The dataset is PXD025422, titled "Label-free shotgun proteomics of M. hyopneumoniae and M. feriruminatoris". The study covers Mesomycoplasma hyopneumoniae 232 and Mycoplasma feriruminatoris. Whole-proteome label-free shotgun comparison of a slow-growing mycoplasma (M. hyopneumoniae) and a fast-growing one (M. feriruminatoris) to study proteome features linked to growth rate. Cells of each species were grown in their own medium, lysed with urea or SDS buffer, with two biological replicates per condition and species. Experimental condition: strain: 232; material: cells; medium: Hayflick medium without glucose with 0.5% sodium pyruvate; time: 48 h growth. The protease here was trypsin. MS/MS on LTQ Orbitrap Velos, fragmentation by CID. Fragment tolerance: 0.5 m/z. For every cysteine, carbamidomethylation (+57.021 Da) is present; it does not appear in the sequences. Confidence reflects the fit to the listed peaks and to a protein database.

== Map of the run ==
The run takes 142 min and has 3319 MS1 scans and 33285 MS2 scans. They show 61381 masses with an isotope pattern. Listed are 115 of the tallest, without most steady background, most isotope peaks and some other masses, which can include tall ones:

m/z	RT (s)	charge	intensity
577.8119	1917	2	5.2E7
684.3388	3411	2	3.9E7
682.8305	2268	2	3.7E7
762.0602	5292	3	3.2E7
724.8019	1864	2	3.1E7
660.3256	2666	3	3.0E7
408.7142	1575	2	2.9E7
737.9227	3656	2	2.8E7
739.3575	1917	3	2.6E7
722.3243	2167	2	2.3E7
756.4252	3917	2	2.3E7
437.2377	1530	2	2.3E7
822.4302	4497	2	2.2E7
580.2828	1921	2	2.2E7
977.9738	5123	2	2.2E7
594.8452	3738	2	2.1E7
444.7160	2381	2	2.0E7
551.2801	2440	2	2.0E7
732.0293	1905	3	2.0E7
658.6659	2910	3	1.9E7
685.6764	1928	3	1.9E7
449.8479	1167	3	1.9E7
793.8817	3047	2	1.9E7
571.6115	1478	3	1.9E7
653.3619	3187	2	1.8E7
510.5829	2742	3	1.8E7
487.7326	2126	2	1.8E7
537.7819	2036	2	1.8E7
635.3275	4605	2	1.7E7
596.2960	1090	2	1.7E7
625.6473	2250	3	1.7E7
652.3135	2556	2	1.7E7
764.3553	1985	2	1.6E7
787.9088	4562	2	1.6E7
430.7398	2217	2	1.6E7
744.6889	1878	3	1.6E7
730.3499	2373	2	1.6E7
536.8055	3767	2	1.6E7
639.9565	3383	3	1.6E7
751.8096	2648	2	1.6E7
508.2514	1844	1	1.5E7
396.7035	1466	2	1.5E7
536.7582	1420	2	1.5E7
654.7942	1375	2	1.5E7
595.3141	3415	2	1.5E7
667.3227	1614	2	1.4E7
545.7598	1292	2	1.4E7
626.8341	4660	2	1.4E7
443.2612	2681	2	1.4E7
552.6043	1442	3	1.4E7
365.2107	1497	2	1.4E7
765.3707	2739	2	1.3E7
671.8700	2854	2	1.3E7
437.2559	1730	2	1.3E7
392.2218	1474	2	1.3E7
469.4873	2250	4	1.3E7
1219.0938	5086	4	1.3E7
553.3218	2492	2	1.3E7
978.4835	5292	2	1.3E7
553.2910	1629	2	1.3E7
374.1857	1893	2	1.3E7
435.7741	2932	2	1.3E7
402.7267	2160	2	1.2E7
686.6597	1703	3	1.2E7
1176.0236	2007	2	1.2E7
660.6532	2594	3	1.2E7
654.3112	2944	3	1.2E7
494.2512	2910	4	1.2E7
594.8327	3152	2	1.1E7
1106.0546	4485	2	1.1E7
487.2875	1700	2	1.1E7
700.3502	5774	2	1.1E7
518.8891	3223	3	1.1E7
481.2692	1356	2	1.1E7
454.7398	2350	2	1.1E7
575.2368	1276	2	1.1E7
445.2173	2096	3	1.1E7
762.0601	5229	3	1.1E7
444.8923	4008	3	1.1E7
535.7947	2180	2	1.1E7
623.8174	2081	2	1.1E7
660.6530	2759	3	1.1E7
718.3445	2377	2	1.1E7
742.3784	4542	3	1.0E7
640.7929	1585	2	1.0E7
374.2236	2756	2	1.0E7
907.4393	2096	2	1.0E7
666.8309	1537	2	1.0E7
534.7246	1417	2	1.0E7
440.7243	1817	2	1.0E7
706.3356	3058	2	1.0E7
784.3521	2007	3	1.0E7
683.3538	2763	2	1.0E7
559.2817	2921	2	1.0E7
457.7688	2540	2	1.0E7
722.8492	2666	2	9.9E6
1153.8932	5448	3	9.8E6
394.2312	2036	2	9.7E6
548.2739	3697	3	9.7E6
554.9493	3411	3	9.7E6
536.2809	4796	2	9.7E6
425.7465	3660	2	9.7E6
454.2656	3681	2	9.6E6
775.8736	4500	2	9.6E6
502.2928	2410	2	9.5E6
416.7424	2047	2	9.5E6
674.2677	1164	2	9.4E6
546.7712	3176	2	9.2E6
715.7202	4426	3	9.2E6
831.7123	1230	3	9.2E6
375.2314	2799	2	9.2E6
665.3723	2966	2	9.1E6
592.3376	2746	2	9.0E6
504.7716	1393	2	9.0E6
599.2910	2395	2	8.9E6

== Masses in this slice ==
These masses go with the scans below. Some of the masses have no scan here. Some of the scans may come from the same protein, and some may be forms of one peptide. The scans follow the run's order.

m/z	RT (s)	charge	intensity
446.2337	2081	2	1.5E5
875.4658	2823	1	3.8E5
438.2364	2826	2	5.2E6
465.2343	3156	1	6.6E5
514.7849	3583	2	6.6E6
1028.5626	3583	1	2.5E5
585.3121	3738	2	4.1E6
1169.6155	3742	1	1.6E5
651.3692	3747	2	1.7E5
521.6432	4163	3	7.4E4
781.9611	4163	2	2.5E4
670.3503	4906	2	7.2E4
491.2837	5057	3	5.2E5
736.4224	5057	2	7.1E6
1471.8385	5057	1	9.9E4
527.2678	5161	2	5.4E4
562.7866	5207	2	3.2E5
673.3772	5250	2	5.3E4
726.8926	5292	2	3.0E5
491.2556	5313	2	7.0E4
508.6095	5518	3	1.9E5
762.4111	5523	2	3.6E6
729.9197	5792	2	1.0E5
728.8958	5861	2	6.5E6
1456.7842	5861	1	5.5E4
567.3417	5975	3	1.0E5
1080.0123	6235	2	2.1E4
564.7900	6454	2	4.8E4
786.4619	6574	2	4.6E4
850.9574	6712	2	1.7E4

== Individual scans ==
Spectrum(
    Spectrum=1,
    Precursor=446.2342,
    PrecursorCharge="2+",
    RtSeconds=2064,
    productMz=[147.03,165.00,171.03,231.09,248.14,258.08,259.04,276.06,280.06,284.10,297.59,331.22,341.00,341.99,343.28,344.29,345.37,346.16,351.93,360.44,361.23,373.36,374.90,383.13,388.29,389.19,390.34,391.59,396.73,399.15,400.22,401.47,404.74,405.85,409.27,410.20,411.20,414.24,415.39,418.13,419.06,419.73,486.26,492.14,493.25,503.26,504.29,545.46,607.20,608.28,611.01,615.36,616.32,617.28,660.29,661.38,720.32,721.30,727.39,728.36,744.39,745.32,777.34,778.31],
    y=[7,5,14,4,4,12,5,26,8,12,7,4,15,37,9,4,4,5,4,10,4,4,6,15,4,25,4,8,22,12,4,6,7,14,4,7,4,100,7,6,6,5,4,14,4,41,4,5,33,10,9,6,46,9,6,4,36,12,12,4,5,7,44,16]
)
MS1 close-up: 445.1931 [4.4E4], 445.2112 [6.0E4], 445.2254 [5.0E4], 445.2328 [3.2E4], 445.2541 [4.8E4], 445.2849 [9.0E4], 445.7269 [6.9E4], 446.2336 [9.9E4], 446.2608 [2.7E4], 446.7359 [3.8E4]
Hits:
1) M(ox)QINLEK, 99%
Protein: Adenine phosphoribosyltransferase (apt, Q601D6, Mesomycoplasma hyopneumoniae)
Interpreted peaks:
  147.03 y1
  248.14 a2
  258.08 b2-H2O or y2-H2O
  276.06 b2 or y2
  389.19 b3 or y3
  503.26 y4
  504.29 y4 iso1
  616.32 y5
  617.28 y5 iso1
  727.39 y6-NH3 or b6-H2O
  744.39 y6
  745.32 b6

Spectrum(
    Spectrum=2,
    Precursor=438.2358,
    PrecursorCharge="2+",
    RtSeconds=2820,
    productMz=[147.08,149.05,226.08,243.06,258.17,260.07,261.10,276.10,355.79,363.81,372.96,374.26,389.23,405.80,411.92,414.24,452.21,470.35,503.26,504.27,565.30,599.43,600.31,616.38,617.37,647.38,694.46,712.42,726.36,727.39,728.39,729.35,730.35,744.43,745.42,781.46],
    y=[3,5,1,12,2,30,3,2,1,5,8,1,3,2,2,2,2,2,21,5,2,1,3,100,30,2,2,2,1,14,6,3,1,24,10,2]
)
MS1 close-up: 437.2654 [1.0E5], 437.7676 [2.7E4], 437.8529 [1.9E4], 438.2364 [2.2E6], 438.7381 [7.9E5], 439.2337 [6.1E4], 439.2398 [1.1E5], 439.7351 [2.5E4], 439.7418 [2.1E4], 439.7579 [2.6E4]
Relative to scan 1, this peptide measures about 16.00 Da lighter. The peaks in common include that scan's y1, y4, y5 and y6. Shifted by that mass: that scan's b6 to 729.35.
Hits:
1) MQINLEK, 99%
Protein: Adenine phosphoribosyltransferase (apt, Q601D6, Mesomycoplasma hyopneumoniae)
Interpreted peaks:
  147.08 y1
  243.06 b2-NH3
  260.07 b2
  276.10 y2
  363.81 y6-H2O^2
  389.23 y3
  503.26 y4
  504.27 y4 iso1
  600.31 b5
  616.38 y5
  617.37 y5 iso1
  727.39 y6-NH3
  728.39 y6-NH3 iso1
  729.35 b6
  730.35 b6 iso1
  744.43 y6
  745.42 y6 iso1

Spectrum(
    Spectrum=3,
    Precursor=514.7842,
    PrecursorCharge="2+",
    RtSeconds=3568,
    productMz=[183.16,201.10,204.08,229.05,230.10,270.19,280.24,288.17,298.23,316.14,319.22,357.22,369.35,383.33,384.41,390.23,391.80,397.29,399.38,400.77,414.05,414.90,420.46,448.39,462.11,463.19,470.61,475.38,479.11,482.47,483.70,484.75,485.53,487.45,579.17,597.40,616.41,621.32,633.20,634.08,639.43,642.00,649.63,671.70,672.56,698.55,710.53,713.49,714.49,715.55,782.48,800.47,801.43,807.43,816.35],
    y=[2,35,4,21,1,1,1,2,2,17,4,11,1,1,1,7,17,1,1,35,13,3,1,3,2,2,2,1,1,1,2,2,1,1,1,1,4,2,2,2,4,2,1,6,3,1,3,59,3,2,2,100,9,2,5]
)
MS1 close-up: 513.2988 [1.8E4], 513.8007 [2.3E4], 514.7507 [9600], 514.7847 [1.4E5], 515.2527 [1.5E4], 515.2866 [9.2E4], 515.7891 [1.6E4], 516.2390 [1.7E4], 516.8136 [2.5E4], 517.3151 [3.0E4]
Hits:
1) DISPLLADGK, 99%
Protein: Adenine phosphoribosyltransferase (apt, Q601D6, Mesomycoplasma hyopneumoniae)
Interpreted peaks:
  201.10 a2
  204.08 y2
  229.05 b2
  298.23 b3-H2O
  316.14 b3
  319.22 y3
  357.22 y7^2
  390.23 y4
  391.80 y8-H2O^2
  400.77 y8^2
  616.41 y6
  621.32 b6-H2O
  639.43 b6
  710.53 b7
  713.49 y7
  714.49 y7 iso1
  782.48 y8-H2O
  800.47 y8
  801.43 y8 iso1
  807.43 b8-H2O

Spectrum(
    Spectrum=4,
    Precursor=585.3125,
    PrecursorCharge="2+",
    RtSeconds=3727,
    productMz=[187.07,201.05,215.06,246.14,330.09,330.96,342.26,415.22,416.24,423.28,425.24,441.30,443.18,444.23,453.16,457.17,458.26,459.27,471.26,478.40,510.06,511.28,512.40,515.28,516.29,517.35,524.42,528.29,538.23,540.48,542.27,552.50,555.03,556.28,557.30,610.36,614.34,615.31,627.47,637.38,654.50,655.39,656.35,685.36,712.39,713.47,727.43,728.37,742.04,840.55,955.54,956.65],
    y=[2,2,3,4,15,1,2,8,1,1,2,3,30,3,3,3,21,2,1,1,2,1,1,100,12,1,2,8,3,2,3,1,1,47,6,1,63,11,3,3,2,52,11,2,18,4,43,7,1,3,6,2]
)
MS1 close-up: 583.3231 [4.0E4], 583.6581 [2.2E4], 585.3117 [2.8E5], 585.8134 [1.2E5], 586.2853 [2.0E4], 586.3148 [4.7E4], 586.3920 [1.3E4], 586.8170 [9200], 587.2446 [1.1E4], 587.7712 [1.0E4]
Hits:
1) DVDIIVGPDAR, 99%
Protein: Adenine phosphoribosyltransferase (apt, Q601D6, Mesomycoplasma hyopneumoniae)
Interpreted peaks:
  187.07 a2
  215.06 b2
  246.14 y2
  330.09 b3
  415.22 a4
  441.30 y4-NH3
  443.18 b4
  444.23 b4 iso1
  458.26 y4
  459.27 y4 iso1
  515.28 y5
  516.29 y5 iso1
  538.23 b5-H2O
  556.28 b5
  557.30 b5 iso1
  614.34 y6
  615.31 y6 iso1
  627.47 a6
  637.38 b6-H2O
  655.39 b6
  656.35 b6 iso1
  712.39 b7
  713.47 b7 iso1
  727.43 y7
  728.37 y7 iso1
  840.55 y8
  955.54 y9
  956.65 y9 iso1

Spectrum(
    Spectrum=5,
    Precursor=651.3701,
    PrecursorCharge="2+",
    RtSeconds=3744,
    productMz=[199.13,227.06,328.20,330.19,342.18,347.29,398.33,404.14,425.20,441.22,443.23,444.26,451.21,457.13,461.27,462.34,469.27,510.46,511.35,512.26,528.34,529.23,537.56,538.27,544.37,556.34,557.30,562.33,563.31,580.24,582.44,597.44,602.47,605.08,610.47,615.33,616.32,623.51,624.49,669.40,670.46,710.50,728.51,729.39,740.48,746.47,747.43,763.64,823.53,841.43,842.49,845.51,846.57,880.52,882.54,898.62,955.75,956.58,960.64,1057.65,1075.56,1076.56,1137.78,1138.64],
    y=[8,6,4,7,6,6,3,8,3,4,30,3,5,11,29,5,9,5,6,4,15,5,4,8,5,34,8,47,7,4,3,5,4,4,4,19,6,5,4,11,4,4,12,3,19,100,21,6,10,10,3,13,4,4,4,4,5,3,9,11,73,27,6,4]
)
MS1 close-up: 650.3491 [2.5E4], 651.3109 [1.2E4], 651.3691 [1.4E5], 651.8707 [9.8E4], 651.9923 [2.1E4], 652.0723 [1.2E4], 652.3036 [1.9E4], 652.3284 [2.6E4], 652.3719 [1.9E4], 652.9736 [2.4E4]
Hits:
1) IIDDVLATGGTVK, 99%
Protein: Adenine phosphoribosyltransferase (apt, Q601D6, Mesomycoplasma hyopneumoniae)
Interpreted peaks:
  199.13 a2
  227.06 b2
  330.19 y3-NH3
  342.18 b3
  347.29 y3
  404.14 y4
  443.23 y5-H2O
  457.13 b4
  461.27 y5
  462.34 y5 iso1
  528.34 a5
  544.37 y6-H2O
  556.34 b5
  557.30 b5 iso1
  562.33 y6
  563.31 y6 iso1
  615.33 y7-H2O
  669.40 b6
  670.46 b6 iso1
  728.51 y8-H2O
  740.48 b7
  746.47 y8
  747.43 y8 iso1
  823.53 b8-H2O
  841.43 b8
  842.49 b8 iso1
  845.51 y9
  846.57 y9 iso1
  880.52 b9-H2O
  898.62 b9
  960.64 y10
  1057.65 y11-H2O
  1075.56 y11
  1076.56 y11 iso1

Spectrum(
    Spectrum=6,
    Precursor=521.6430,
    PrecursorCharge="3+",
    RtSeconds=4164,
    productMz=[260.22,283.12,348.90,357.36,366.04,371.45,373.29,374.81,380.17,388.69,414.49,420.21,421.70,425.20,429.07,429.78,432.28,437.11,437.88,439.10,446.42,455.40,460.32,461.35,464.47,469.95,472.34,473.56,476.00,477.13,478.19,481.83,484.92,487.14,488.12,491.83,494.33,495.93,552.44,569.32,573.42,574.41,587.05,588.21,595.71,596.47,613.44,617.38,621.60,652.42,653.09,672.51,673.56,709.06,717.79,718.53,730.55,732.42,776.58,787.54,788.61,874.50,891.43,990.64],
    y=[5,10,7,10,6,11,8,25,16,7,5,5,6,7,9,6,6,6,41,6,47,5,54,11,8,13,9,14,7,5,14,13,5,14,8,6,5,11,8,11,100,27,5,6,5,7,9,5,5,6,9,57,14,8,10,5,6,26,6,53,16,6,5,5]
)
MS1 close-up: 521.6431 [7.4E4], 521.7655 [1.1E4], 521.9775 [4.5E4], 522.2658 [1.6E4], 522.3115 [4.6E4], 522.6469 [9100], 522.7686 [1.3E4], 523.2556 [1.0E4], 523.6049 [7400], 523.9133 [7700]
Hits:
1) KKLENYDVISLIK, 99%
Protein: Adenine phosphoribosyltransferase (apt, Q601D6, Mesomycoplasma hyopneumoniae)
Interpreted peaks:
  260.22 y2
  373.29 y3
  388.69 b6^2
  446.42 b7^2
  460.32 y4
  461.35 y4 iso1
  476.00 y8^2
  495.93 b8^2
  552.44 b9^2
  573.42 y5
  574.41 y5 iso1
  613.44 b5
  652.42 b11^2
  672.51 y6
  673.56 y6 iso1
  717.79 y12^2
  776.58 b6
  787.54 y7
  788.61 y7 iso1
  874.50 b7-NH3
  891.43 b7
  990.64 b8

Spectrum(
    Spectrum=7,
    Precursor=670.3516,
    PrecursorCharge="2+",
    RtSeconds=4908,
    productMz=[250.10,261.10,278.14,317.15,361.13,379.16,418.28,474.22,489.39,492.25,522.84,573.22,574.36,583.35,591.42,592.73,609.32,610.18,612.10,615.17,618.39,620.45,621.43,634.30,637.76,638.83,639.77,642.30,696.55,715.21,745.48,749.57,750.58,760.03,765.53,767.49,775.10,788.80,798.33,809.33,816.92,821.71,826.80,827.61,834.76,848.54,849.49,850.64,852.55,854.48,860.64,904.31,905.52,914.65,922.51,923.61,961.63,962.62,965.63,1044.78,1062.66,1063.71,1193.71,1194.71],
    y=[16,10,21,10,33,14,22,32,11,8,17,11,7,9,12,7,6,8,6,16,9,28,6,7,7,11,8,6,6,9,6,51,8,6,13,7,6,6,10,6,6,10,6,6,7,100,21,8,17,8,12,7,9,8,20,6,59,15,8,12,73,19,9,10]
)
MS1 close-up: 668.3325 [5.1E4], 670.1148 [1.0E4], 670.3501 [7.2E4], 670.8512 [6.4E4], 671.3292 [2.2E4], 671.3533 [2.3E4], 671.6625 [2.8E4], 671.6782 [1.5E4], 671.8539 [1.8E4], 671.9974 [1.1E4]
Hits:
1) NYTIVEMASLAK, 99%
Protein: Adenine phosphoribosyltransferase (apt, Q601D6, Mesomycoplasma hyopneumoniae)
Interpreted peaks:
  250.10 a2
  261.10 b2-NH3
  278.14 b2
  361.13 b3-H2O
  379.16 b3
  418.28 y4
  474.22 b4-H2O
  489.39 y5
  492.25 b4
  591.42 b5
  620.45 y6
  621.43 y6 iso1
  749.57 y7
  750.58 y7 iso1
  848.54 y8
  849.49 y8 iso1
  905.52 b8-NH3
  922.51 b8
  923.61 b8 iso1
  961.63 y9
  962.62 y9 iso1
  1062.66 y10
  1063.71 y10 iso1
  1193.71 b11

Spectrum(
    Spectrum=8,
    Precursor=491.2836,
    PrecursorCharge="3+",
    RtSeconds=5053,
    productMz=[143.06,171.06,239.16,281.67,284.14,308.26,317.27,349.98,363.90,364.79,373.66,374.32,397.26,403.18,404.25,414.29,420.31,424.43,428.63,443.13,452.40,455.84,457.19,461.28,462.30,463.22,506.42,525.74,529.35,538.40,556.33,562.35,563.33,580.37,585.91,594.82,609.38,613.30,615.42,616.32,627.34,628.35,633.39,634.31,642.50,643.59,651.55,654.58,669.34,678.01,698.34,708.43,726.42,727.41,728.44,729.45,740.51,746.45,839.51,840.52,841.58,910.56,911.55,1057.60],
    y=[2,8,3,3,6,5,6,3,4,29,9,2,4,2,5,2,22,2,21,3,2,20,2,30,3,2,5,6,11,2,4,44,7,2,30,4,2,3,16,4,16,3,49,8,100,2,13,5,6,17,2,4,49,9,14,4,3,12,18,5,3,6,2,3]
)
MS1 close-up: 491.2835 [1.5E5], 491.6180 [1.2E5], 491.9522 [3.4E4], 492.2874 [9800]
Compared with scan 5, this peptide measures about 170.10 Da heavier. The peaks in common include that scan's y4, y5, y6 and y8. Shifted by that mass: that scan's b2 to 397.26 (b4 here), b4 to 627.34 (b6 here), b5 to 726.42 (b7 here), b6 to 839.51 (b8 here), b7 to 910.56 (b9 here).
Hits:
1) VAIIDDVLATGGTVK, 99%
Protein: Adenine phosphoribosyltransferase (apt, Q601D6, Mesomycoplasma hyopneumoniae)
Interpreted peaks:
  171.06 b2
  281.67 y6^2
  284.14 b3
  317.27 y7^2
  363.90 b7^2
  364.79 y8-H2O^2
  373.66 y8^2
  397.26 b4
  404.25 y4
  420.31 b8^2
  455.84 b9^2
  461.28 y5
  462.30 y5 iso1
  506.42 b10^2
  529.35 y11-H2O^2
  538.40 y11^2
  562.35 y6
  585.91 y12-H2O^2
  594.82 y12^2
  609.38 b6-H2O
  627.34 b6
  628.35 b6 iso1
  633.39 y7
  634.31 y7 iso1
  642.50 y13-H2O^2
  651.55 y13^2
  678.01 y14-H2O^2
  708.43 b7-H2O
  726.42 b7
  727.41 b7 iso1
  728.44 y8-H2O
  746.45 y8
  839.51 b8
  840.52 b8 iso1
  910.56 b9
  911.55 b9 iso1
  1057.60 y11-H2O

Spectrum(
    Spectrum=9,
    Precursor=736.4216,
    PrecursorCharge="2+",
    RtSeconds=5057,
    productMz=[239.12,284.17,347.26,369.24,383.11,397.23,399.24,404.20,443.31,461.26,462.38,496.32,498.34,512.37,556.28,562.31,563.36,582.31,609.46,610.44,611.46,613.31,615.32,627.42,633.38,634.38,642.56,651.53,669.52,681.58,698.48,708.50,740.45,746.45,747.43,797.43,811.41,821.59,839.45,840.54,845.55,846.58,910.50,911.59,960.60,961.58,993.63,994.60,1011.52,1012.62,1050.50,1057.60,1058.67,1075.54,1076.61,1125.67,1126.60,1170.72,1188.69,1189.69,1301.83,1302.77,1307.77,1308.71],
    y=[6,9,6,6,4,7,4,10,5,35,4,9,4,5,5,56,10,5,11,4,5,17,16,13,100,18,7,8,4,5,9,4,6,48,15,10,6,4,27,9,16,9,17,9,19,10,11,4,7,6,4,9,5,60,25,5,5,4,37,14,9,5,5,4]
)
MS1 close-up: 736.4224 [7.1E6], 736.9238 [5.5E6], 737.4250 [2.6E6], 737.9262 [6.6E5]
Same neutral mass as scan 8, in a different charge state and at about the same time. Shared peaks include scan 8's b8, b9, y4, y5, y6, y7, y8 and y13^2.
Hits:
1) VAIIDDVLATGGTVK, 99%
Protein: Adenine phosphoribosyltransferase (apt, Q601D6, Mesomycoplasma hyopneumoniae)
Interpreted peaks:
  284.17 b3
  347.26 y3
  369.24 a4
  397.23 b4
  404.20 y4
  443.31 y5-H2O
  461.26 y5
  462.38 y5 iso1
  512.37 b5
  562.31 y6
  563.36 y6 iso1
  609.46 b6-H2O
  610.44 b6-H2O iso1
  615.32 y7-H2O
  627.42 b6
  633.38 y7
  634.38 y7 iso1
  651.53 y13^2
  708.50 b7-H2O
  746.45 y8
  747.43 y8 iso1
  811.41 a8
  821.59 b8-H2O
  839.45 b8
  840.54 b8 iso1
  845.55 y9
  846.58 y9 iso1
  910.50 b9
  911.59 b9 iso1
  960.60 y10
  961.58 y10 iso1
  993.63 b10-H2O
  1011.52 b10
  1012.62 b10 iso1
  1050.50 b11-H2O
  1057.60 y11-H2O
  1058.67 y11-H2O iso1
  1075.54 y11
  1076.61 y11 iso1
  1125.67 b12
  1170.72 y12-H2O
  1188.69 y12
  1189.69 y12 iso1
  1301.83 y13
  1302.77 y13 iso1
  1307.77 b14-H2O
  1308.71 b14-H2O iso1

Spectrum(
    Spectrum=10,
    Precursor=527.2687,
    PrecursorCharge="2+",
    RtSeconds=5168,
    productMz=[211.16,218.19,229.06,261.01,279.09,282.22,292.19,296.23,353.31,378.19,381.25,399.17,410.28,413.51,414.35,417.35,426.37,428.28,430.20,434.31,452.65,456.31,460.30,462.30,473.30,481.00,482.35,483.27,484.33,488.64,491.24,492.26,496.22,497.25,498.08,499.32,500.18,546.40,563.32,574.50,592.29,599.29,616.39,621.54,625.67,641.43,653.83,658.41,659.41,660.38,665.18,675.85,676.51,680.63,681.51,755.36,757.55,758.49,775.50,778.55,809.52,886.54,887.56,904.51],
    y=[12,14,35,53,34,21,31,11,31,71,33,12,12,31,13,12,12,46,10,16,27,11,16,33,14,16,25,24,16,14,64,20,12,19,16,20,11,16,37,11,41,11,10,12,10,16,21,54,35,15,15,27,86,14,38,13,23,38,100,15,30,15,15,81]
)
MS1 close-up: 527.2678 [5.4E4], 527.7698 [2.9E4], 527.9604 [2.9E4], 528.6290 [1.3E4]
Hits:
1) ALNYTIVEM, 99%
Protein: Adenine phosphoribosyltransferase (apt, Q601D6, Mesomycoplasma hyopneumoniae)
Interpreted peaks:
  279.09 y2
  282.22 b3-NH3
  378.19 y3
  434.31 a4
  462.30 b4
  473.30 y4-H2O
  491.24 y4
  492.26 y4 iso1
  563.32 b5
  592.29 y5
  658.41 b6-H2O
  676.51 b6
  755.36 y6
  757.55 b7-H2O
  775.50 b7
  886.54 b8-H2O
  904.51 b8

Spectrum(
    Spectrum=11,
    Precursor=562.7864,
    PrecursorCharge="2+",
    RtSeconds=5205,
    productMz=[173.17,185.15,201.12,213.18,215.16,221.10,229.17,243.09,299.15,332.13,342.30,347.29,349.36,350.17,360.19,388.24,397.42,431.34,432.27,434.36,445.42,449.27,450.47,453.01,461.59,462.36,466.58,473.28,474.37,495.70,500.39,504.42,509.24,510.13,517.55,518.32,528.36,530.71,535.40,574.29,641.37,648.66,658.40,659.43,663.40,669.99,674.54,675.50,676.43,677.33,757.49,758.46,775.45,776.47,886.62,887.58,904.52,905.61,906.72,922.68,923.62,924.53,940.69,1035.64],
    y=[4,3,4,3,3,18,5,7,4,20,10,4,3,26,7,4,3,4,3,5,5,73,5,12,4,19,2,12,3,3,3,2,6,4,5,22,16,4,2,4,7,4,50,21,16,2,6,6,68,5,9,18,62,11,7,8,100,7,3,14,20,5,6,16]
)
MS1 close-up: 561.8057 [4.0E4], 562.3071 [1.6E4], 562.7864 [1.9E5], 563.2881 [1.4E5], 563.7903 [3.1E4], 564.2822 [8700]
Compared with scan 10, the neutral mass is about 71.04 Da heavier. The peaks in common include that scan's b4, b6, b7 and b8. Moved by the same mass: that scan's y2 to 350.17 (y3 here), y3 to 449.27 (y4 here), y5 to 663.40 (y6 here).
Hits:
1) ALNYTIVEMA, 99%
Protein: Adenine phosphoribosyltransferase (apt, Q601D6, Mesomycoplasma hyopneumoniae)
Interpreted peaks:
  185.15 b2
  221.10 y2
  299.15 b3
  332.13 y3-H2O
  350.17 y3
  431.34 y4-H2O
  434.36 a4
  449.27 y4
  462.36 b4
  658.40 b6-H2O
  663.40 y6
  676.43 b6
  677.33 b6 iso1
  757.49 b7-H2O
  758.46 b7-NH3
  775.45 b7
  776.47 b7 iso1
  887.58 b8-NH3
  904.52 b8
  905.61 b8 iso1
  1035.64 b9

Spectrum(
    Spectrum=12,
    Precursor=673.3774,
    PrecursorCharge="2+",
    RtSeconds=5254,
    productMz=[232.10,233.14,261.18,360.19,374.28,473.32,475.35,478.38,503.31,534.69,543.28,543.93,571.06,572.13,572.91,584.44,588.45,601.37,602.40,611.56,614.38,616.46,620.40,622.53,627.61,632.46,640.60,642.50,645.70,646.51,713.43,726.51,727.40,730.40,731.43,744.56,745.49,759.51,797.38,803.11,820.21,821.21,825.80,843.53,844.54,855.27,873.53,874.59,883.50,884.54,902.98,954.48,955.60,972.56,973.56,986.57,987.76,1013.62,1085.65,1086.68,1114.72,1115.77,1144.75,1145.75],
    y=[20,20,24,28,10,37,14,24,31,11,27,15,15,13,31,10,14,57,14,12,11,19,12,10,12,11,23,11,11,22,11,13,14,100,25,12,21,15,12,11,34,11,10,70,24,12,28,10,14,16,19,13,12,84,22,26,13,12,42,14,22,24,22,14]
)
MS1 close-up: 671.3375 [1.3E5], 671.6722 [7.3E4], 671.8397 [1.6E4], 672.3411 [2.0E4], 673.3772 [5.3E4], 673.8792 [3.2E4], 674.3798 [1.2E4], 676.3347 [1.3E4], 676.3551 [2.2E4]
Hits:
1) FLIELEQLQGR, 99%
Protein: Adenine phosphoribosyltransferase (apt, Q601D6, Mesomycoplasma hyopneumoniae)
Interpreted peaks:
  232.10 y2
  261.18 b2
  360.19 y3
  374.28 b3
  473.32 y4
  475.35 a4
  503.31 b4
  588.45 a5
  601.37 y5
  602.40 y5 iso1
  616.46 b5
  713.43 y6-NH3
  727.40 b6-H2O
  730.40 y6
  731.43 y6 iso1
  745.49 b6
  843.53 y7
  844.54 y7 iso1
  873.53 b7
  874.59 b7 iso1
  972.56 y8
  973.56 y8 iso1
  986.57 b8
  987.76 b8 iso1
  1085.65 y9
  1086.68 y9 iso1
  1114.72 b9

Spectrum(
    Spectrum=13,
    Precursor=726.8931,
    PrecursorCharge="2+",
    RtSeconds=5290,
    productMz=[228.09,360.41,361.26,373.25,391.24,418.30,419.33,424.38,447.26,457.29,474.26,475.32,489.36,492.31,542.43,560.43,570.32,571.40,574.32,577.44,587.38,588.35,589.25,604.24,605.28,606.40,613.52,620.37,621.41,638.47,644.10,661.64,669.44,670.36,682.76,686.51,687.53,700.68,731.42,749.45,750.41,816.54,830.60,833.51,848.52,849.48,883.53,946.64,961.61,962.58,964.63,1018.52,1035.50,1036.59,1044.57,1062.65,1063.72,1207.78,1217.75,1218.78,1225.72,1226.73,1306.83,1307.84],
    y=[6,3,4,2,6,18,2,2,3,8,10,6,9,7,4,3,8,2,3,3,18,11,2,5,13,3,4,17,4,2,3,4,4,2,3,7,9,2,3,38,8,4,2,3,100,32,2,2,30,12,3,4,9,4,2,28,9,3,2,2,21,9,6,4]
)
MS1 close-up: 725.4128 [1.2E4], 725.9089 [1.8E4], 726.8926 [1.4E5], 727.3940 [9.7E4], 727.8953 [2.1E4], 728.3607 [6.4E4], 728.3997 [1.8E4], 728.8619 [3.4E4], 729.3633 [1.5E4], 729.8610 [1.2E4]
Relative to scan 7, the neutral mass is about 113.08 Da heavier. Recurring here: scan 7's y4, y5, y6, y7, y8, y9 and y10. Shifted by that mass: that scan's b2 to 391.24 (b3 here), b3 to 492.31 (b4 here), b4 to 605.28 (b5 here), b8 to 1035.50 (b9 here), b11 to 1306.83 (b12 here).
Hits:
1) LNYTIVEMASLAK, 99%
Protein: Adenine phosphoribosyltransferase (apt, Q601D6, Mesomycoplasma hyopneumoniae)
Interpreted peaks:
  228.09 b2
  373.25 b3-H2O
  391.24 b3
  418.30 y4
  419.33 y4 iso1
  474.26 b4-H2O
  489.36 y5
  492.31 b4
  577.44 a5
  587.38 b5-H2O
  605.28 b5
  606.40 b5 iso1
  613.52 y11^2
  620.37 y6
  621.41 y6 iso1
  686.51 b6-H2O
  687.53 b6-NH3
  731.42 y7-H2O
  749.45 y7
  750.41 y7 iso1
  816.54 b7-NH3
  833.51 b7
  848.52 y8
  849.48 y8 iso1
  946.64 b8-H2O
  961.61 y9
  962.58 y9 iso1
  964.63 b8
  1018.52 b9-NH3
  1035.50 b9
  1036.59 b9 iso1
  1044.57 y10-H2O
  1062.65 y10
  1063.72 y10 iso1
  1217.75 b11-H2O
  1225.72 y11
  1226.73 y11 iso1
  1306.83 b12
  1307.84 b12 iso1

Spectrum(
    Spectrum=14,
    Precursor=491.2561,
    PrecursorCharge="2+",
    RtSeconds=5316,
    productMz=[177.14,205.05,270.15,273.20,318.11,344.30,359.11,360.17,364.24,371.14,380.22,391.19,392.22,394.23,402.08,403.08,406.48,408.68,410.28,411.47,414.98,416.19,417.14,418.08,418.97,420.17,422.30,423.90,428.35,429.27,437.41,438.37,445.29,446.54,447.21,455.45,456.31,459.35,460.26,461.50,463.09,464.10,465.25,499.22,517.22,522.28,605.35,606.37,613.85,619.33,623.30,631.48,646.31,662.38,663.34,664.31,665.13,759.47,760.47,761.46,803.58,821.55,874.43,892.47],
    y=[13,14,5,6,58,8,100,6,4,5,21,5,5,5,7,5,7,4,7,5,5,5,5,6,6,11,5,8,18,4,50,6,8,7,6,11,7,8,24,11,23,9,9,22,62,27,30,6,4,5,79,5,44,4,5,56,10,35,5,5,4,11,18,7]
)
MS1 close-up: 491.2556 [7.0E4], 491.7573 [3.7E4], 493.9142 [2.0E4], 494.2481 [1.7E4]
Hits:
1) GFLFGTPTAA, 99%
Protein: Adenine phosphoribosyltransferase (apt, Q601D6, Mesomycoplasma hyopneumoniae)
Interpreted peaks:
  177.14 a2
  205.05 b2
  318.11 b3
  359.11 y4
  360.17 y4 iso1
  447.21 b4-H2O
  460.26 y5
  465.25 b4
  499.22 y6-H2O
  517.22 y6
  522.28 b5
  605.35 b6-H2O
  606.37 b6-H2O iso1
  623.30 b6
  664.31 y7
  665.13 y7 iso1
  874.43 b9-H2O
  892.47 b9

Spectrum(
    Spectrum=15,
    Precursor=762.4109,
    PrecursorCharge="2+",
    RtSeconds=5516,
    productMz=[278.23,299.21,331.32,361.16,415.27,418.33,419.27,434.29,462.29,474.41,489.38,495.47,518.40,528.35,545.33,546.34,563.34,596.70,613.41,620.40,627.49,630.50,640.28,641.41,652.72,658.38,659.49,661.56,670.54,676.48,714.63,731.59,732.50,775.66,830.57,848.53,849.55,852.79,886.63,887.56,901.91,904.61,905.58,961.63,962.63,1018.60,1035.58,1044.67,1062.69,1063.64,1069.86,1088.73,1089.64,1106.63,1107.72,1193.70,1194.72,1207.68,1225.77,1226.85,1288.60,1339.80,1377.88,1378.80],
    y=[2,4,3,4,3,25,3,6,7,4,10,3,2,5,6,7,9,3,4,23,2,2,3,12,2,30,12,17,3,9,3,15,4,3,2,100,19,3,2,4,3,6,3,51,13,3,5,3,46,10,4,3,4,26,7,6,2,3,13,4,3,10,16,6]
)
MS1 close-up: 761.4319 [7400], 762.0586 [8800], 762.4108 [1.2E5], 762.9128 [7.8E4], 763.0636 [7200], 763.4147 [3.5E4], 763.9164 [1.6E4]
Against scan 13, this peptide measures about 71.04 Da heavier. Recurring here: scan 13's y4, y5, y6, y8, y9, y10, y11 and y11^2. Shifted by that mass: that scan's b2 to 299.21 (b3 here), b3 to 462.29 (b4 here), b4 to 563.34 (b5 here), b5 to 676.48 (b6 here), b7 to 904.61 (b8 here).
Hits:
1) ALNYTIVEMASLAK, 99%
Protein: Adenine phosphoribosyltransferase (apt, Q601D6, Mesomycoplasma hyopneumoniae)
Interpreted peaks:
  299.21 b3
  331.32 y3
  418.33 y4
  419.27 y4 iso1
  434.29 a4
  462.29 b4
  489.38 y5
  545.33 b5-H2O
  546.34 b5-NH3
  563.34 b5
  613.41 y11^2
  620.40 y6
  658.38 b6-H2O
  661.56 y12-H2O^2
  670.54 y12^2
  676.48 b6
  775.66 b7
  830.57 y8-H2O
  848.53 y8
  849.55 y8 iso1
  886.63 b8-H2O
  887.56 b8-NH3
  904.61 b8
  905.58 b8 iso1
  961.63 y9
  962.63 y9 iso1
  1018.60 b9-NH3
  1035.58 b9
  1044.67 y10-H2O
  1062.69 y10
  1063.64 y10 iso1
  1088.73 b10-H2O
  1089.64 b10-NH3
  1106.63 b10
  1107.72 b10 iso1
  1193.70 b11
  1194.72 b11 iso1
  1207.68 y11-H2O
  1225.77 y11
  1226.85 y11 iso1
  1339.80 y12
  1377.88 b13
  1378.80 b13 iso1

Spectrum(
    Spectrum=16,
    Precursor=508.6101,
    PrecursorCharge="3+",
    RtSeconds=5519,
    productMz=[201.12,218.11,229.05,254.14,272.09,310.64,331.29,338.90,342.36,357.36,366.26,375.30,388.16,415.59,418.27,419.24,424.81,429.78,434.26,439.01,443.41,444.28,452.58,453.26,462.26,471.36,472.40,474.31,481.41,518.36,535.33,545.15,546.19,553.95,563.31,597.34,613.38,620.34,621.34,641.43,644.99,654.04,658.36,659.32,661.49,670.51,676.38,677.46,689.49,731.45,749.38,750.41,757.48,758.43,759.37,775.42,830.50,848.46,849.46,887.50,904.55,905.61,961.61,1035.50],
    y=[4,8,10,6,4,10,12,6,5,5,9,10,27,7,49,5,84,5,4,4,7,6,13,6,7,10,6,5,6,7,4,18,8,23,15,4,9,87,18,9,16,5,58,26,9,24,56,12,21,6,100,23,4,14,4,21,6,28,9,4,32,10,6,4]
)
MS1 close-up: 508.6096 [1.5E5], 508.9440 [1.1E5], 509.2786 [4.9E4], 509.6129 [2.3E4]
Same neutral mass as scan 15, at another charge and at about the same time. Recurring here: scan 15's b9, y3, y4, y6, y8, y9, y11^2 and y12^2.
Hits:
1) ALNYTIVEMASLAK, 99%
Protein: Adenine phosphoribosyltransferase (apt, Q601D6, Mesomycoplasma hyopneumoniae)
Interpreted peaks:
  201.12 y2-NH3
  218.11 y2
  310.64 y6^2
  331.29 y3
  366.26 y7-H2O^2
  375.30 y7^2
  388.16 b7^2
  418.27 y4
  419.24 y4 iso1
  424.81 y8^2
  434.26 a4
  462.26 b4
  471.36 y5-H2O
  481.41 y9^2
  518.36 b9^2
  535.33 a5
  553.95 b10^2
  563.31 b5
  597.34 b11^2
  613.38 y11^2
  620.34 y6
  621.34 y6 iso1
  644.99 b12-H2O^2
  654.04 b12^2
  658.36 b6-H2O
  661.49 y12-H2O^2
  670.51 y12^2
  676.38 b6
  677.46 b6 iso1
  689.49 b13^2
  749.38 y7
  750.41 y7 iso1
  757.48 b7-H2O
  758.43 b7-NH3
  759.37 b7-NH3 iso1
  775.42 b7
  830.50 y8-H2O
  848.46 y8
  849.46 y8 iso1
  887.50 b8-NH3
  904.55 b8
  905.61 b8 iso1
  961.61 y9
  1035.50 b9

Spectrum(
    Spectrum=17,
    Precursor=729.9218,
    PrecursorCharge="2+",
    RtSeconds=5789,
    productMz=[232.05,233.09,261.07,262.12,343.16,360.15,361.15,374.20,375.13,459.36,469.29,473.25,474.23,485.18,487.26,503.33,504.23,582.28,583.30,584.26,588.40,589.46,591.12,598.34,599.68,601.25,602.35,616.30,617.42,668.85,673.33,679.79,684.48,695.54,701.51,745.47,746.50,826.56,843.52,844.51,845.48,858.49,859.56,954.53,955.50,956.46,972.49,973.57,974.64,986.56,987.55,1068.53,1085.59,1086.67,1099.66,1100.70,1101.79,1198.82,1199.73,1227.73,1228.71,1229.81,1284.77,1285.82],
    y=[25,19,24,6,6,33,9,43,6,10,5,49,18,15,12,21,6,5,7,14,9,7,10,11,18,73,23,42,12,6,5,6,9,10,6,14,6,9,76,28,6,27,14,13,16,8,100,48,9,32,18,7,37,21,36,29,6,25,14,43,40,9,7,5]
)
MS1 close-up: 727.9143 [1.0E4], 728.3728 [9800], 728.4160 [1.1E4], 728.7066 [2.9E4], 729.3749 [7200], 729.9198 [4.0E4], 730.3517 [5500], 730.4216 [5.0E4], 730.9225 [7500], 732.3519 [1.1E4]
Against scan 12, the neutral mass is about 113.09 Da heavier. The peaks in common include scan 12's y2, y3, y4, y5, y7, y8 and y9. Shifted by that mass: scan 12's b2 to 374.20 (b3 here), b3 to 487.26 (b4 here), b4 to 616.30 (b5 here), b6 to 858.49 (b7 here), b7 to 986.56 (b8 here).
Hits:
1) IFLIELEQLQGR, 99%
Protein: Adenine phosphoribosyltransferase (apt, Q601D6, Mesomycoplasma hyopneumoniae)
Interpreted peaks:
  232.05 y2
  261.07 b2
  343.16 y3-NH3
  360.15 y3
  361.15 y3 iso1
  374.20 b3
  375.13 b3 iso1
  459.36 a4
  469.29 b4-H2O
  473.25 y4
  474.23 y4 iso1
  487.26 b4
  583.30 y5-H2O
  584.26 y5-NH3
  588.40 a5
  598.34 b5-H2O
  601.25 y5
  602.35 y5 iso1
  616.30 b5
  617.42 b5 iso1
  673.33 y11^2
  701.51 a6
  843.52 y7
  844.51 y7 iso1
  858.49 b7
  859.56 b7 iso1
  954.53 y8-H2O
  955.50 y8-NH3
  956.46 y8-NH3 iso1
  972.49 y8
  973.57 y8 iso1
  986.56 b8
  987.55 b8 iso1
  1068.53 y9-NH3
  1085.59 y9
  1086.67 y9 iso1
  1099.66 b9
  1100.70 b9 iso1
  1227.73 b10
  1228.71 b10 iso1
  1284.77 b11
  1285.82 b11 iso1

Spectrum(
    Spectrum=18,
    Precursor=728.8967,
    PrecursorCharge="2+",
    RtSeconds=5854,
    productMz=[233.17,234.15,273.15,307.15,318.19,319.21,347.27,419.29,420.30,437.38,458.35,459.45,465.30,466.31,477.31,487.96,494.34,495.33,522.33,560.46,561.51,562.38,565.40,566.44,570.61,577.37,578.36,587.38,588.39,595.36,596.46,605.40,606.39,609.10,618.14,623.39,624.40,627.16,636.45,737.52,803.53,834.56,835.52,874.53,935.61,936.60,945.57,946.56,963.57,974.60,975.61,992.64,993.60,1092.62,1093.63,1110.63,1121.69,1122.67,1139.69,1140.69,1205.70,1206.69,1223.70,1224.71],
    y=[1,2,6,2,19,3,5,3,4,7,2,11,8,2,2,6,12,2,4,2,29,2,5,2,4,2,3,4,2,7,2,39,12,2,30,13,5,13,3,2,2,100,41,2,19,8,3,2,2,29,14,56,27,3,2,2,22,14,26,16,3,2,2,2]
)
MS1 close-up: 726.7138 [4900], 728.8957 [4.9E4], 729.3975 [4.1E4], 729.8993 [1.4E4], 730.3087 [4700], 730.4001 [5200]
Relative to scan 14, the neutral mass is about 475.28 Da heavier. The peaks in common include scan 14's b3, b4, b5 and b6. Shifted by that mass: that scan's y4 to 834.56 (y8 here), y5 to 935.61 (y9 here), y6 to 992.64 (y10 here), y7 to 1139.69 (y11 here).
Hits:
1) GFLFGTPTAAFLSK, 99%
Protein: Adenine phosphoribosyltransferase (apt, Q601D6, Mesomycoplasma hyopneumoniae)
Interpreted peaks:
  234.15 y2
  318.19 b3
  347.27 y3
  437.38 a4
  459.45 y9-H2O^2
  465.30 b4
  466.31 b4 iso1
  477.31 y4-NH3
  494.34 y4
  495.33 y4 iso1
  522.33 b5
  561.51 y11-H2O^2
  565.40 y5
  570.61 y11^2
  595.36 a6
  605.40 b6-H2O
  606.39 b6-H2O iso1
  618.14 y12-H2O^2
  623.39 b6
  624.40 b6 iso1
  627.16 y12^2
  636.45 y6
  803.53 b8-H2O
  834.56 y8
  835.52 y8 iso1
  874.53 b9-H2O
  935.61 y9
  936.60 y9 iso1
  945.57 b10-H2O
  963.57 b10
  974.60 y10-H2O
  992.64 y10
  993.60 y10 iso1
  1092.62 b11-H2O
  1110.63 b11
  1121.69 y11-H2O
  1139.69 y11
  1140.69 y11 iso1
  1205.70 b12-H2O
  1223.70 b12

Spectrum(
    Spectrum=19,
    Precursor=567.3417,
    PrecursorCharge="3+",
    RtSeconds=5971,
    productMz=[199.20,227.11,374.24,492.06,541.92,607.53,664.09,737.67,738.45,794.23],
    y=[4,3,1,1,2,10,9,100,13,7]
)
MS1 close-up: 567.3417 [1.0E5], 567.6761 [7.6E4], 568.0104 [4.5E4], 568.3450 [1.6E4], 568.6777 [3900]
Hits:
1) IIFLIELEQLQGRK, 90%
Protein: Adenine phosphoribosyltransferase (apt, Q601D6, Mesomycoplasma hyopneumoniae)
Interpreted peaks:
  199.20 a2
  227.11 b2
  374.24 b3
  607.53 y10^2
  664.09 y11^2
  737.67 y12^2
  794.23 y13^2

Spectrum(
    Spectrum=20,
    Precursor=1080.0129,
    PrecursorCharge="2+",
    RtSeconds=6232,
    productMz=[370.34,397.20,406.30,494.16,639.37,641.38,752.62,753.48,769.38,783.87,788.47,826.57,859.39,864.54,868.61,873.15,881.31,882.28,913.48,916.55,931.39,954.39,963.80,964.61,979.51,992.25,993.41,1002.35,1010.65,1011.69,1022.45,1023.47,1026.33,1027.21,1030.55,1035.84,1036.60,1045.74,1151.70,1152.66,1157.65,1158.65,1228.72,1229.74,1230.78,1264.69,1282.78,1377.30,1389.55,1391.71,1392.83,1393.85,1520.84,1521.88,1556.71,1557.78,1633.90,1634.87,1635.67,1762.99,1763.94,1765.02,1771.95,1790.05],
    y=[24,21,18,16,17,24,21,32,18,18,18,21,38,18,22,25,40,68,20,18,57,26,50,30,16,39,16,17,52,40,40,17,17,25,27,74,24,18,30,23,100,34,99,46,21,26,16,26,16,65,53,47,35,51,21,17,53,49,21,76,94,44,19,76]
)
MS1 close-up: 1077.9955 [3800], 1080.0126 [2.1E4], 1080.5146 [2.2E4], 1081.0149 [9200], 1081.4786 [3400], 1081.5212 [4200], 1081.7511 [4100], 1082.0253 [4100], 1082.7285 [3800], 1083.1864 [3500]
Hits:
1) AGKLPGEVEEFAYELEYGSA, 99%
Protein: Adenine phosphoribosyltransferase (apt, Q601D6, Mesomycoplasma hyopneumoniae)
Interpreted peaks:
  370.34 b4
  397.20 y4
  639.37 y6
  752.62 b8
  864.54 b9-NH3
  881.31 b9
  882.28 b16^2
  913.48 y8-H2O
  931.39 y8
  963.80 b17^2
  992.25 b18^2
  1002.35 y9
  1010.65 b10
  1011.69 b10 iso1
  1035.84 b19^2 or y19-H2O^2
  1157.65 b11
  1158.65 b11 iso1
  1228.72 b12
  1229.74 b12 iso1
  1391.71 b13
  1392.83 b13 iso1
  1520.84 b14
  1633.90 b15
  1634.87 b15 iso1
  1762.99 b16
  1763.94 b16 iso1
  1771.95 y16-H2O
  1790.05 y16

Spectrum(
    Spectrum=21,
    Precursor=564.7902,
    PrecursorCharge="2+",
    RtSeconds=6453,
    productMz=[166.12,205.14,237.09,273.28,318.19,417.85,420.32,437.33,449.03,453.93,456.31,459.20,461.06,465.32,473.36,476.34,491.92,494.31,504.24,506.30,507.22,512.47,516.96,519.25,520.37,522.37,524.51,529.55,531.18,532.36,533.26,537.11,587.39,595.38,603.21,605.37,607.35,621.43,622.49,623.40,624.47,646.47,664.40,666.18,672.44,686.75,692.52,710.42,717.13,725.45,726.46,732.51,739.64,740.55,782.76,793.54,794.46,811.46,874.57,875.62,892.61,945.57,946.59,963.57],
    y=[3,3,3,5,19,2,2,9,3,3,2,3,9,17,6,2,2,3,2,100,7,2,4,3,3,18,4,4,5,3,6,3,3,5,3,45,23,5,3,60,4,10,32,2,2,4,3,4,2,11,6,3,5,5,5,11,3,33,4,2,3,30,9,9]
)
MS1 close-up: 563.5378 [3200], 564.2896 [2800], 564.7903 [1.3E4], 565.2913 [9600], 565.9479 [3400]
Compared with scan 14, this peptide measures about 147.07 Da heavier. The peaks in common include that scan's b2, b3, b4, b5, b6 and b9. Moved by the same mass: scan 14's y4 to 506.30 (y5 here), y5 to 607.35 (y6 here), y6 to 664.40 (y7 here), y7 to 811.46 (y8 here).
Hits:
1) GFLFGTPTAAF, 99%
Protein: Adenine phosphoribosyltransferase (apt, Q601D6, Mesomycoplasma hyopneumoniae)
Interpreted peaks:
  166.12 y1
  205.14 b2
  237.09 y2
  318.19 b3
  437.33 a4
  465.32 b4
  494.31 a5
  504.24 b5-H2O
  506.30 y5
  507.22 y5 iso1
  522.37 b5
  595.38 a6
  605.37 b6-H2O
  607.35 y6
  623.40 b6
  624.47 b6 iso1
  646.47 y7-H2O
  664.40 y7
  793.54 y8-H2O or a8
  811.46 y8
  874.57 b9-H2O
  875.62 b9-H2O iso1
  892.61 b9
  945.57 b10-H2O
  946.59 b10-H2O iso1
  963.57 b10

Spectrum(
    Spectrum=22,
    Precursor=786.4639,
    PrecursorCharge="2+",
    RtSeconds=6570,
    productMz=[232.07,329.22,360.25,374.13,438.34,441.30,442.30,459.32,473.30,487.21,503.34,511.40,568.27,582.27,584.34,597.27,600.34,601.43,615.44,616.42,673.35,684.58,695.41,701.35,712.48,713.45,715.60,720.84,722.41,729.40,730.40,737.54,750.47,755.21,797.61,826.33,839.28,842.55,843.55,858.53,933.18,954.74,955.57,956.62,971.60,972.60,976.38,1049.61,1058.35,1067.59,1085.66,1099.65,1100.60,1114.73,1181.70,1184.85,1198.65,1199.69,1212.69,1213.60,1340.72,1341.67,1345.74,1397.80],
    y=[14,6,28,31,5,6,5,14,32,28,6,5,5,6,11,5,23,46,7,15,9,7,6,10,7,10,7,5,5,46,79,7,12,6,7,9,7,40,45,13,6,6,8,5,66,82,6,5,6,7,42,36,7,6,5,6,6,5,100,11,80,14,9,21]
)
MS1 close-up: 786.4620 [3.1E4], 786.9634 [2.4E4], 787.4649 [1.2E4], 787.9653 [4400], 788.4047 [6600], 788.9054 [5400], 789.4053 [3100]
Against scan 17, this peptide measures about 113.08 Da heavier. The peaks in common include that scan's y2, y3, y4, y5, y7, y8, y9 and y11^2. Shifted by that mass: scan 17's b2 to 374.13 (b3 here), b3 to 487.21 (b4 here), b4 to 600.34 (b5 here), b5 to 729.40 (b6 here), b7 to 971.60 (b8 here).
Hits:
1) IIFLIELEQLQGR, 99%
Protein: Adenine phosphoribosyltransferase (apt, Q601D6, Mesomycoplasma hyopneumoniae)
Interpreted peaks:
  232.07 y2
  360.25 y3
  374.13 b3
  459.32 a4
  473.30 y4
  487.21 b4
  582.27 b5-H2O
  584.34 y5-NH3
  600.34 b5
  601.43 y5
  673.35 y11^2
  713.45 y6-NH3
  729.40 b6
  730.40 y6
  826.33 y7-NH3
  842.55 b7
  843.55 y7
  955.57 y8-NH3
  956.62 y8-NH3 iso1
  971.60 b8
  972.60 y8
  1067.59 y9-H2O
  1085.66 y9
  1099.65 b9
  1100.60 b9 iso1
  1181.70 y10-NH3
  1198.65 y10
  1199.69 y10 iso1
  1212.69 b10
  1213.60 b10 iso1
  1340.72 b11
  1341.67 b11 iso1
  1345.74 y11
  1397.80 b12

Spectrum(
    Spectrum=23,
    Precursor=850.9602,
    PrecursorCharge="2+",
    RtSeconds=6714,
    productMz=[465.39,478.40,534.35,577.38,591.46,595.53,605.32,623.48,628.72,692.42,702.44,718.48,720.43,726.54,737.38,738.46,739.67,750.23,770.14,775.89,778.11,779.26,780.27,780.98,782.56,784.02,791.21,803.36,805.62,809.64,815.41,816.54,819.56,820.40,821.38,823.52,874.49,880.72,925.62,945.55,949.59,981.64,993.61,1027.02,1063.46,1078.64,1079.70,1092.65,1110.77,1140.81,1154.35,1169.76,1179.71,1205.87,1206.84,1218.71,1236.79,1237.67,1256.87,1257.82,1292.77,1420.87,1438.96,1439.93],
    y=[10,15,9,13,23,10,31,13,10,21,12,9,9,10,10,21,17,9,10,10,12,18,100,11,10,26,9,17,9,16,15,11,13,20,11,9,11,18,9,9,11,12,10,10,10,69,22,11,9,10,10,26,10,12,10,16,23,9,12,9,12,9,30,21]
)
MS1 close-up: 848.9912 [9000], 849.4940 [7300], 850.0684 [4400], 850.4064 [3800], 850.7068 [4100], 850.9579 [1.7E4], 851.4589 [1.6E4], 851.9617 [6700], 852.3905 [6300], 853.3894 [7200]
Compared with scan 18, the neutral mass is about 244.13 Da heavier. The peaks in common include that scan's b4, b6 and b11. Shifted by that mass: scan 18's y2 to 478.40 (y4 here), y3 to 591.46 (y5 here), y4 to 738.46 (y6 here), y5 to 809.64 (y7 here), y6 to 880.72 (y8 here).
Hits:
1) GFLFGTPTAAFLSKPF, 99%
Protein: Adenine phosphoribosyltransferase (apt, Q601D6, Mesomycoplasma hyopneumoniae)
Interpreted peaks:
  465.39 b4
  478.40 y4
  591.46 y5
  595.53 a6
  605.32 b6-H2O
  623.48 b6
  692.42 a7 or y13^2
  702.44 b7-H2O
  720.43 b7
  738.46 y6
  809.64 y7
  874.49 b9-H2O
  880.72 y8
  945.55 b10-H2O
  981.64 y9
  1078.64 y10
  1079.70 y10 iso1
  1092.65 b11-H2O
  1110.77 b11
  1179.71 y11
  1236.79 y12
  1237.67 y12 iso1
  1292.77 b13-H2O
  1420.87 b14-H2O
  1438.96 b14
  1439.93 b14 iso1

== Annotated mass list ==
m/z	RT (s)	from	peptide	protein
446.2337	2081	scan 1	M(ox)QINLEK	apt
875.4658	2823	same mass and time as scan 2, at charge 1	MQINLEK	apt
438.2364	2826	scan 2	MQINLEK	apt
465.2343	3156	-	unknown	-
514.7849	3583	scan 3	DISPLLADGK	apt
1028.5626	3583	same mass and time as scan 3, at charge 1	DISPLLADGK	apt
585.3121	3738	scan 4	DVDIIVGPDAR	apt
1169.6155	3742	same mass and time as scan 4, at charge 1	DVDIIVGPDAR	apt
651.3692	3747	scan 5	IIDDVLATGGTVK	apt
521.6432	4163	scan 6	KKLENYDVISLIK	apt
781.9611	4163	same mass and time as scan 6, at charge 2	KKLENYDVISLIK	apt
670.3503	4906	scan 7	NYTIVEMASLAK	apt
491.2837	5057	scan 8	VAIIDDVLATGGTVK	apt
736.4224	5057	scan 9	VAIIDDVLATGGTVK	apt
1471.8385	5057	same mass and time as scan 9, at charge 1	VAIIDDVLATGGTVK	apt
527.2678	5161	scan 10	ALNYTIVEM	apt
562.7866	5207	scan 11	ALNYTIVEMA	apt
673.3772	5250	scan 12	FLIELEQLQGR	apt
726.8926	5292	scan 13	LNYTIVEMASLAK	apt
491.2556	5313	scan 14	GFLFGTPTAA	apt
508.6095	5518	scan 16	ALNYTIVEMASLAK	apt
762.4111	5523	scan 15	ALNYTIVEMASLAK	apt
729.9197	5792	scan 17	IFLIELEQLQGR	apt
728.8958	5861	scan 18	GFLFGTPTAAFLSK	apt
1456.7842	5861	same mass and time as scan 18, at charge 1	GFLFGTPTAAFLSK	apt
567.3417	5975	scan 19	IIFLIELEQLQGRK	apt
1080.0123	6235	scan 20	AGKLPGEVEEFAYELEYGSA	apt
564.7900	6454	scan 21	GFLFGTPTAAF	apt
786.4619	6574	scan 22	IIFLIELEQLQGR	apt
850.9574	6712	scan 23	GFLFGTPTAAFLSKPF	apt

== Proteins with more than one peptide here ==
- Scans 1, 2, 3, 4, 5, 6, 7, 8, 9, 10, 11, 12, 13, 14, 15, 16, 17, 18, 19, 20, 21, 22 and 23: 20 peptides of Adenine phosphoribosyltransferase (apt, Q601D6, Mesomycoplasma hyopneumoniae). These scans cover residues 1-7, 24-74, 80-99, 114-128 and 144-169 of its 171 residues.